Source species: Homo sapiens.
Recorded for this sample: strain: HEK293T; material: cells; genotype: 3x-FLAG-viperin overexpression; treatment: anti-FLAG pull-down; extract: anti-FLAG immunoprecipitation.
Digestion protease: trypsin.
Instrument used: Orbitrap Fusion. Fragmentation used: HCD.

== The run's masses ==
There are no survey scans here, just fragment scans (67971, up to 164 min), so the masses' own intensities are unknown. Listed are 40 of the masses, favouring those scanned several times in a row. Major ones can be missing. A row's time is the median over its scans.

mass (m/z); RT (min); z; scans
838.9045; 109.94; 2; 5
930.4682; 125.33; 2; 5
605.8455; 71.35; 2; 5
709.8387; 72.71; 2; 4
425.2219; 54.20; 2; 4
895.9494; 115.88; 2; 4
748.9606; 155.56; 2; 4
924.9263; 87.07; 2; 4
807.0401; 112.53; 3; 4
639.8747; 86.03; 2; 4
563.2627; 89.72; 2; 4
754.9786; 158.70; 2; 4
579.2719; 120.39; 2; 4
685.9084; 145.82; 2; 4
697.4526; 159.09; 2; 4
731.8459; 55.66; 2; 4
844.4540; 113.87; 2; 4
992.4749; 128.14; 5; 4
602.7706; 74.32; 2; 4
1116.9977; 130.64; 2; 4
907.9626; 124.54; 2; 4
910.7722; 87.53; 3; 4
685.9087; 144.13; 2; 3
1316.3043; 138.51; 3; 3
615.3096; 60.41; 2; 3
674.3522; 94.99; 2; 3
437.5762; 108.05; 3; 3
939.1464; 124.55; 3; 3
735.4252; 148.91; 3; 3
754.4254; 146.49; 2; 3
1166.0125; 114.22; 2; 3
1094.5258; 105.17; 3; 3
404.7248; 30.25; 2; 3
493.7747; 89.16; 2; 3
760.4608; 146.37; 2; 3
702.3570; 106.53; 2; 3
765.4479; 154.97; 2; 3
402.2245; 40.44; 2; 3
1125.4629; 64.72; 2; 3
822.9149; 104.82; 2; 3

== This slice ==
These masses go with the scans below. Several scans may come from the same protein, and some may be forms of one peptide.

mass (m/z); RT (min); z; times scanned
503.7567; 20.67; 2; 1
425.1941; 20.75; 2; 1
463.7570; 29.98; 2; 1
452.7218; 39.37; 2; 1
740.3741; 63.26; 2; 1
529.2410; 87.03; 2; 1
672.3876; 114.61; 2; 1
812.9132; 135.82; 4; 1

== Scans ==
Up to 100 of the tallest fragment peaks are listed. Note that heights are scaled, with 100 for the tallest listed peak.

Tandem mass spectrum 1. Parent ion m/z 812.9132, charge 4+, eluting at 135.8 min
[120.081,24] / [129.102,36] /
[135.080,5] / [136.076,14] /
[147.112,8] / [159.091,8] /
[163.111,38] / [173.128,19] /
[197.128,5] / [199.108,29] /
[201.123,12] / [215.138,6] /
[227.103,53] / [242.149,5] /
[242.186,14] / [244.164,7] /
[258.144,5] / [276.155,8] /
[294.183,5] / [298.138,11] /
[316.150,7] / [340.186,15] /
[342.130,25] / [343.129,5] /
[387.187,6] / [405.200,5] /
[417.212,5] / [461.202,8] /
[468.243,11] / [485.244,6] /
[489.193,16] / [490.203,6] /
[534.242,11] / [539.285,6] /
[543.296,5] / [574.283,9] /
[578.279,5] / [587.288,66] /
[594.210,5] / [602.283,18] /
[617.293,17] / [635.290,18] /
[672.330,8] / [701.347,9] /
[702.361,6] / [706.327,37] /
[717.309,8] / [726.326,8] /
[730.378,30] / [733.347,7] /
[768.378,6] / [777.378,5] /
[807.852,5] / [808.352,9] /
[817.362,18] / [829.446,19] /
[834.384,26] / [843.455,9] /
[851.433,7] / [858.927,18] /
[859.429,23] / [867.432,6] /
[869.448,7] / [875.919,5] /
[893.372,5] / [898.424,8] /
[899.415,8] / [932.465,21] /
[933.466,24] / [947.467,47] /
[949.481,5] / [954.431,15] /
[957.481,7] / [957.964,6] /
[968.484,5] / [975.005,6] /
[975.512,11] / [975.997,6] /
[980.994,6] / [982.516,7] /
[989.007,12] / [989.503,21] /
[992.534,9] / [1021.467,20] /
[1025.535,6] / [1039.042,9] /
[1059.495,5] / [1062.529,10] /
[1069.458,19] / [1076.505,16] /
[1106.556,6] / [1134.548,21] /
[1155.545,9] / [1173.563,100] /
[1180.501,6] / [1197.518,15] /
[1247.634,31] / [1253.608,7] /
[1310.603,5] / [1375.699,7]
Explained peaks:
147.112,y1
276.155,y2
405.200,y3
534.242,y4
635.290,y5
706.327,y6
834.384,y7
947.467,y8
1076.505,y9
1173.563,y10
587.288,y10(2+)
242.186,b2
543.296,b4
672.330,b5
1021.467,b8
1134.548,b9
1247.634,b10
858.927,b14(2+)
932.465,b15(2+)
989.007,b16(2+)
129.102,y1-H2O
258.144,y2-H2O
387.187,y3-H2O
817.362,y7-NH3
1059.495,y9-NH3
1155.545,y10-H2O
578.279,y10-H2O(2+)
1106.556,a9
197.128,VP internal
199.108,PE-CO internal
227.103,PE internal
242.149,LQ internal
340.186,PEL internal
342.130,PED internal
468.243,PELQ internal
539.285,PELQA internal
602.283,PEDFL internal
701.347,PEDFLV internal
120.081,F immonium
136.076,Y immonium
159.091,W immonium
859.429,b14(2+) iso1
989.503,b16(2+) iso1
ID: IKWDEYGEIIKPEDFLVPELQATEEEK
Confidence: almost certain, 99%
Runners-up: none

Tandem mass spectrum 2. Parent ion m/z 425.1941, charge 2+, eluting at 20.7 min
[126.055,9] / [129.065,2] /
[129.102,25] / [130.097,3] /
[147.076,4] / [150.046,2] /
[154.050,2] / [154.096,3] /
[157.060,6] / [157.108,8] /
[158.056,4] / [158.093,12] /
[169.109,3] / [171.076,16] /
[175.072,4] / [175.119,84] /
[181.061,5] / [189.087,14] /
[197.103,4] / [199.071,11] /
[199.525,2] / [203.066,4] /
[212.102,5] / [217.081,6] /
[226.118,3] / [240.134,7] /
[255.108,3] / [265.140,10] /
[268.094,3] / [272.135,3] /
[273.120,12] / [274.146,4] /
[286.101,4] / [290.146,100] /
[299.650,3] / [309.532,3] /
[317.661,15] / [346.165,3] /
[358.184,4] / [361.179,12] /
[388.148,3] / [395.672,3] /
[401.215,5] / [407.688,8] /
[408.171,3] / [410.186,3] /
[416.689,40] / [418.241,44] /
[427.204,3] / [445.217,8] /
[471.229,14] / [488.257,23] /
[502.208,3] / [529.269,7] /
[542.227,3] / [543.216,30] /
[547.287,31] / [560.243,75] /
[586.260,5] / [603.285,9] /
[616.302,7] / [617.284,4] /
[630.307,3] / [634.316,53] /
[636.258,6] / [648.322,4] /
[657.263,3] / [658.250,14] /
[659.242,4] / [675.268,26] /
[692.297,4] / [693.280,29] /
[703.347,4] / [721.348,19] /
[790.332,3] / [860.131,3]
Explained peaks:
175.119,y1
290.146,y2
636.258,y6
693.280,y7
358.184,b4
445.217,b5
560.243,b6
675.268,b7
157.108,y1-H2O
158.093,y1-NH3
272.135,y2-H2O
273.120,y2-NH3
388.148,y3-NH3
197.103,b2-NH3
427.204,b5-H2O
542.227,b6-H2O
543.216,b6-NH3
657.263,b7-H2O
147.076,SS-CO internal
157.060,SS-H2O internal
175.072,SS internal
203.066,SD internal
ID: RGGSSDDR
Confidence: almost certain, 99%
Runners-up: none
Likely interfering peptide: ESSEKDR/2 at m/z 425.70, with b2 217.081, y3 418.241, y4 547.287, y5 634.316, y6 721.348

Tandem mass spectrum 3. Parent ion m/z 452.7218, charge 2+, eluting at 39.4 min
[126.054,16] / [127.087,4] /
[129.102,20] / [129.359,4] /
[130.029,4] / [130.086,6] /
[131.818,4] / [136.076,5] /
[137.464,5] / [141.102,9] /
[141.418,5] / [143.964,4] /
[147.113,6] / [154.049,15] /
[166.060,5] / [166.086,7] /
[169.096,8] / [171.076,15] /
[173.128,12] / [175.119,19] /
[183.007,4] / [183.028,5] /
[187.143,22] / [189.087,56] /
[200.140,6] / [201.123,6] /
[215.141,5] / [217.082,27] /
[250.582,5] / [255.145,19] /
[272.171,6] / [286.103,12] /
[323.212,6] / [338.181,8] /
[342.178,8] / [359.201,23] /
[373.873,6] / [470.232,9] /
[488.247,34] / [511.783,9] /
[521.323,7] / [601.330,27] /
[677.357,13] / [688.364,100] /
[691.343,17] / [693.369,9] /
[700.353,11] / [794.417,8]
Explained peaks:
175.119,y1
272.171,y2
359.201,y3
488.247,y4
601.330,y5
688.364,y6
217.082,b2
255.145,y2-NH3
342.178,y3-NH3
470.232,y4-H2O
286.103,b3-H2O
189.087,a2
173.128,SL-CO internal
201.123,SL internal
ID: SESLESPR
Confidence: almost certain, 99%
Runners-up: none

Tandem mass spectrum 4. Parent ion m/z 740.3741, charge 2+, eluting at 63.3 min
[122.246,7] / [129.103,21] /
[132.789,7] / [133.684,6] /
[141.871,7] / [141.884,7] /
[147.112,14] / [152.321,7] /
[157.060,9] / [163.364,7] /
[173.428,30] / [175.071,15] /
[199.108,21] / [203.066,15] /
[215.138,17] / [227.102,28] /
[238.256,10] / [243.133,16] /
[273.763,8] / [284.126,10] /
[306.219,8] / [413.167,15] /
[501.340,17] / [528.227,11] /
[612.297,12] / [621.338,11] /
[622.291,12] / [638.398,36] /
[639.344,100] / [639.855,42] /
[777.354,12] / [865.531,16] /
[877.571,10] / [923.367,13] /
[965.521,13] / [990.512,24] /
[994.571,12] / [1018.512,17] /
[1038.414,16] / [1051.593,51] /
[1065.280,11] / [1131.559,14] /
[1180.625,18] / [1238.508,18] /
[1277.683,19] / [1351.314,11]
Explained peaks:
147.112,y1
501.340,y5
638.398,y6
865.531,y8
994.571,y9
1051.593,y10
1180.625,y11
1277.683,y12
639.344,y12(2+)
203.066,b2
129.103,y1-H2O
175.071,a2
284.126,PEG internal
413.167,PEGE internal
ID: SDPEGENIHAGLLK
Confidence: almost certain, 99%
Runners-up: none

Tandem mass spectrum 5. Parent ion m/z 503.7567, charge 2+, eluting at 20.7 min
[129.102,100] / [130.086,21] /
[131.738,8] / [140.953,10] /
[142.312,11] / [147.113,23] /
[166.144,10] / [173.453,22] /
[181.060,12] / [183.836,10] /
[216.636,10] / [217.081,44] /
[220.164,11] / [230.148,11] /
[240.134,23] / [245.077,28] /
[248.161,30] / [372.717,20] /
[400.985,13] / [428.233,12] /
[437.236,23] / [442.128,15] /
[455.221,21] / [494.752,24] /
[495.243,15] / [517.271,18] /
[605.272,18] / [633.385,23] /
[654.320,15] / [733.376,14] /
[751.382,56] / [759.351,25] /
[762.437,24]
Explained peaks:
147.113,y1
248.161,y2
762.437,y6
245.077,b2
759.351,b6
129.102,y1-H2O
130.086,y1-NH3
230.148,y2-H2O
372.717,y6-H2O(2+)
437.236,y7-H2O(2+)
217.081,a2
494.752,prec-H2O(2+)
495.243,prec-NH3(2+)
ID: DEEKKETK
Confidence: almost certain, 98%
Runners-up: none

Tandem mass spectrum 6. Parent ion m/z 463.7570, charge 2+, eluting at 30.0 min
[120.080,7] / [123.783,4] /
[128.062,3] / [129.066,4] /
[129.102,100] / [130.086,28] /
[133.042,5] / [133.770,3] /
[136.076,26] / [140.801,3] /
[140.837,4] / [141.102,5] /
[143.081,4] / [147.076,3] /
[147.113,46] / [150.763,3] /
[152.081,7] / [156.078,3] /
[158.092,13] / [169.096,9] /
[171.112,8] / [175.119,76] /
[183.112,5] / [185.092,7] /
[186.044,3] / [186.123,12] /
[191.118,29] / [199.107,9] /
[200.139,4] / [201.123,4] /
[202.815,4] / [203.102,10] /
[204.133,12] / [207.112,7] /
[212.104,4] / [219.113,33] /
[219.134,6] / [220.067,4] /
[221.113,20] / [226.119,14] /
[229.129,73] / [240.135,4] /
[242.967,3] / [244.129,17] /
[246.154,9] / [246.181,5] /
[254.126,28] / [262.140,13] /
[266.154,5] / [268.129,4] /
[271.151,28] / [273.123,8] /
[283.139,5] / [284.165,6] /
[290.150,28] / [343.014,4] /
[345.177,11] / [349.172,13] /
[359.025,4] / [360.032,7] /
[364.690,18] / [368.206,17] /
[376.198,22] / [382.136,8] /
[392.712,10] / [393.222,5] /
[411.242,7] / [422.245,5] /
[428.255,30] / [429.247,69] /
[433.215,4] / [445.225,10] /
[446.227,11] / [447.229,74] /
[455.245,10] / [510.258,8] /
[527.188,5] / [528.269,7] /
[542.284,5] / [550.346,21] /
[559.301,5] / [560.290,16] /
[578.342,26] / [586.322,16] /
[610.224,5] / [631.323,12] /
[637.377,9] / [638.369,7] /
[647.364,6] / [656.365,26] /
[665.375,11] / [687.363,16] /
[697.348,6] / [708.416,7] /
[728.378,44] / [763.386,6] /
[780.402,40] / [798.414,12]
Explained peaks:
147.113,y1
262.140,y2
349.172,y3
559.301,y5
656.365,y6
271.151,b2
368.206,b3
578.342,b5
665.375,b6
780.402,b7
129.102,y1-H2O
130.086,y1-NH3
244.129,y2-H2O
445.225,y4-NH3
542.284,y5-NH3
254.126,b2-NH3
647.364,b6-H2O
763.386,b7-NH3
550.346,a5
637.377,a6
455.245,prec-NH3(2+)
510.258,PPLSD internal
ID: NRPPLSDK
Confidence: almost certain, 98%
Runners-up: none

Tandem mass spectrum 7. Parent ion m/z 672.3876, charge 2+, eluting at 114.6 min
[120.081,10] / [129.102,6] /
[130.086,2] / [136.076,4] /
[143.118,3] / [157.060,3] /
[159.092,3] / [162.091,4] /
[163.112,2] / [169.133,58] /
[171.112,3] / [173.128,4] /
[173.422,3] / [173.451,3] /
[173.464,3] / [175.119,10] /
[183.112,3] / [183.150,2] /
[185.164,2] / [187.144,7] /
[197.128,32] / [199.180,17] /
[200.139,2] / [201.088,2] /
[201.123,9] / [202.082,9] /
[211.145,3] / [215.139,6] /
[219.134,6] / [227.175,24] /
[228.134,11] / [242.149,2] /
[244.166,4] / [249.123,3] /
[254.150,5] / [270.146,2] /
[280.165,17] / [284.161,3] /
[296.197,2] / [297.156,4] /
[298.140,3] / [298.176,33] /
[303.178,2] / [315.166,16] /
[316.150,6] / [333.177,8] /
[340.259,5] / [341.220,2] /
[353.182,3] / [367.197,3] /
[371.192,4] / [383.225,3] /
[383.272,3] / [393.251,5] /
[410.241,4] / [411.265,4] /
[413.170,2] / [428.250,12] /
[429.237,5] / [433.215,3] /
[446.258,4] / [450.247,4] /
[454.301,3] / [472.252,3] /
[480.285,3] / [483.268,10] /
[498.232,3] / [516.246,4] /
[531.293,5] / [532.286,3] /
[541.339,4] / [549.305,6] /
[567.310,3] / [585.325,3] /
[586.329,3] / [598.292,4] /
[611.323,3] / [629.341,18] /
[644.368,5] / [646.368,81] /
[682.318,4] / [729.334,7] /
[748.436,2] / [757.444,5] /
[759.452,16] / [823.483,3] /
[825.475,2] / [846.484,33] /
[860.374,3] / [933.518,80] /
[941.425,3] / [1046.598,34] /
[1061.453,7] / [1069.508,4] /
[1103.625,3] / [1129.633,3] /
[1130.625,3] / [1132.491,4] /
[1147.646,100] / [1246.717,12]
Explained peaks:
175.119,y1
303.178,y2
450.247,y3
646.368,y5
759.452,y6
846.484,y7
933.518,y8
1046.598,y9
1147.646,y10
1246.717,y11
197.128,b2
298.176,b3
411.265,b4
585.325,b6
433.215,y3-NH3
532.286,y4-NH3
629.341,y5-NH3
1129.633,y10-H2O
1130.625,y10-NH3
280.165,b3-H2O
393.251,b4-H2O
480.285,b5-H2O
567.310,b6-H2O
169.133,a2
173.128,VT-CO internal
183.112,VT-H2O internal
183.150,IP-CO internal
187.144,TL-CO internal
201.123,VT internal
211.145,IP internal
215.139,TL internal
120.081,F immonium
ID: PVTLSSIPVFQR
Confidence: almost certain, 99%
Runners-up: none

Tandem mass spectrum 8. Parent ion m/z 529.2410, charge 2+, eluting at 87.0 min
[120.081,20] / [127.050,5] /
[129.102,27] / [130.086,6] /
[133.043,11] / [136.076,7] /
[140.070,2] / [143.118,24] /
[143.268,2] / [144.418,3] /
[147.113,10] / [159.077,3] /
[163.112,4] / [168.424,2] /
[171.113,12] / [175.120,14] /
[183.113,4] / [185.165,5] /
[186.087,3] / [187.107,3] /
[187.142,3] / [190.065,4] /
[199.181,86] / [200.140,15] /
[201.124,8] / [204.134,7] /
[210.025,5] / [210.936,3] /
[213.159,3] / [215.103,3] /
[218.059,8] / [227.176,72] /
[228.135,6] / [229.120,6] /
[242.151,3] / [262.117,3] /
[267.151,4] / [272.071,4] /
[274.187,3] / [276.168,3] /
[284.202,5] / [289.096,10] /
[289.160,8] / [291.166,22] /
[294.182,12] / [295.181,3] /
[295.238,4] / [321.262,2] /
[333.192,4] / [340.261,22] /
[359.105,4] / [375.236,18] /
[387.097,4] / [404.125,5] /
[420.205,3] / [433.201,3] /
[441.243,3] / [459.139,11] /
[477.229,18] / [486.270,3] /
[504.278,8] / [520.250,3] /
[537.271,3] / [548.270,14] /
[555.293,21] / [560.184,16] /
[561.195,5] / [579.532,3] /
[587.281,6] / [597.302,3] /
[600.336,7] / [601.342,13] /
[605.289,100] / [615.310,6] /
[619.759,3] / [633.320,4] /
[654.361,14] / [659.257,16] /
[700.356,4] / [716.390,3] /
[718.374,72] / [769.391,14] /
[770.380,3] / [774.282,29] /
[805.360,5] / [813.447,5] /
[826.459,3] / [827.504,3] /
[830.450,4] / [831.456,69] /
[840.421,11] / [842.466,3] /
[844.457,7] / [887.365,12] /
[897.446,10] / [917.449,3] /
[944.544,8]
Explained peaks:
147.113,y1
294.182,y2
441.243,y3
555.293,y5
654.361,y6
769.391,y7
840.421,y8
897.446,y9
218.059,b2
289.096,b3
404.125,b4
129.102,y1-H2O
130.086,y1-NH3
276.168,y2-H2O
133.043,a1
190.065,a2
120.081,F immonium
ID: C[Carbamidomethyl]GADVGGFFK
Confidence: highly likely, 90%
Runners-up: none

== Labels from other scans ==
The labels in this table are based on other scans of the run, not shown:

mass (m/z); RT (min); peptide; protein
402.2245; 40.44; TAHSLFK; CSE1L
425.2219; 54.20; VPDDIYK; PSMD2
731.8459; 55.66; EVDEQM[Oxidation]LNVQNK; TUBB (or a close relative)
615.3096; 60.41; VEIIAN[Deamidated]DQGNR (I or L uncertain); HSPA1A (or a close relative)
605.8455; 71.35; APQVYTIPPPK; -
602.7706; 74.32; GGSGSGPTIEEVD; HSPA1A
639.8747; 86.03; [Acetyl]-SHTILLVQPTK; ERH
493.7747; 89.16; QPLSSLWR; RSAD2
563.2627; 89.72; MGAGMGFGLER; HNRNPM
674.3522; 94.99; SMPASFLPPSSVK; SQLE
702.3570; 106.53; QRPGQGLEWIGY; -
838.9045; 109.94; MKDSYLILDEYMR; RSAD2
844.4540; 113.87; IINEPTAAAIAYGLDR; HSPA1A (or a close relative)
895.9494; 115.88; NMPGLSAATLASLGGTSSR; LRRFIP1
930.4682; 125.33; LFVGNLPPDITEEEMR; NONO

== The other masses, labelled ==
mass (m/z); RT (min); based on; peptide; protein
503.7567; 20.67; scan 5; DEEKKETK; SNRNP27
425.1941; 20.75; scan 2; RGGSSDDR; RBM17
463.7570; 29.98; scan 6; NRPPLSDK; FYTTD1
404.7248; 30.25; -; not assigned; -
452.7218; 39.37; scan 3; SESLESPR; ARHGEF2
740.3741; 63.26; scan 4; SDPEGENIHAGLLK; PDXDC1
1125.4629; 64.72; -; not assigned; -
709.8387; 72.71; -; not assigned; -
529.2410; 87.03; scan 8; C[Carbamidomethyl]GADVGGFFK; GANAB
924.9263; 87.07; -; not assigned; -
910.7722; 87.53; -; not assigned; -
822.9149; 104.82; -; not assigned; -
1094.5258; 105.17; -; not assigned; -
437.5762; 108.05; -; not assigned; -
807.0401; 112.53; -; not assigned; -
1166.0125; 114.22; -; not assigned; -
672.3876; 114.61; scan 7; PVTLSSIPVFQR; GANAB
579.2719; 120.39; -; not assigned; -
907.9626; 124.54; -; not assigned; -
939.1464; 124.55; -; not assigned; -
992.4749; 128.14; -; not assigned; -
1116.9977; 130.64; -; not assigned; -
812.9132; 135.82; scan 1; IKWDEYGEIIKPEDFLVPELQATEEEK; CPSF2
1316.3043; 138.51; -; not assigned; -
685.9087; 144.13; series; probably a PEG-type polymer or detergent, in a series 44.026 Da apart in neutral mass; -
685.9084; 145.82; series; probably a PEG-type polymer or detergent, in a series 44.026 Da apart in neutral mass; -
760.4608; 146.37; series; probably a PEG-type polymer or detergent, in a series 44.026 Da apart in neutral mass; -
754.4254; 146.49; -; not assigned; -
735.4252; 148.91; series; probably a PEG-type polymer or detergent, in a series 44.026 Da apart in neutral mass; -
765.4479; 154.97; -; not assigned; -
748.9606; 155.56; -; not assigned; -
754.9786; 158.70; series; probably a PEG-type polymer or detergent, in a series 44.026 Da apart in neutral mass; -
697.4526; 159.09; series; probably a PEG-type polymer or detergent, in a series 44.026 Da apart in neutral mass; -

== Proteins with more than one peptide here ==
- Scans 7 and 8: 2 peptides of Neutral alpha-glucosidase AB (GANAB, Q14697). These scans cover residues 644-653 and 794-805 of its 944 residues.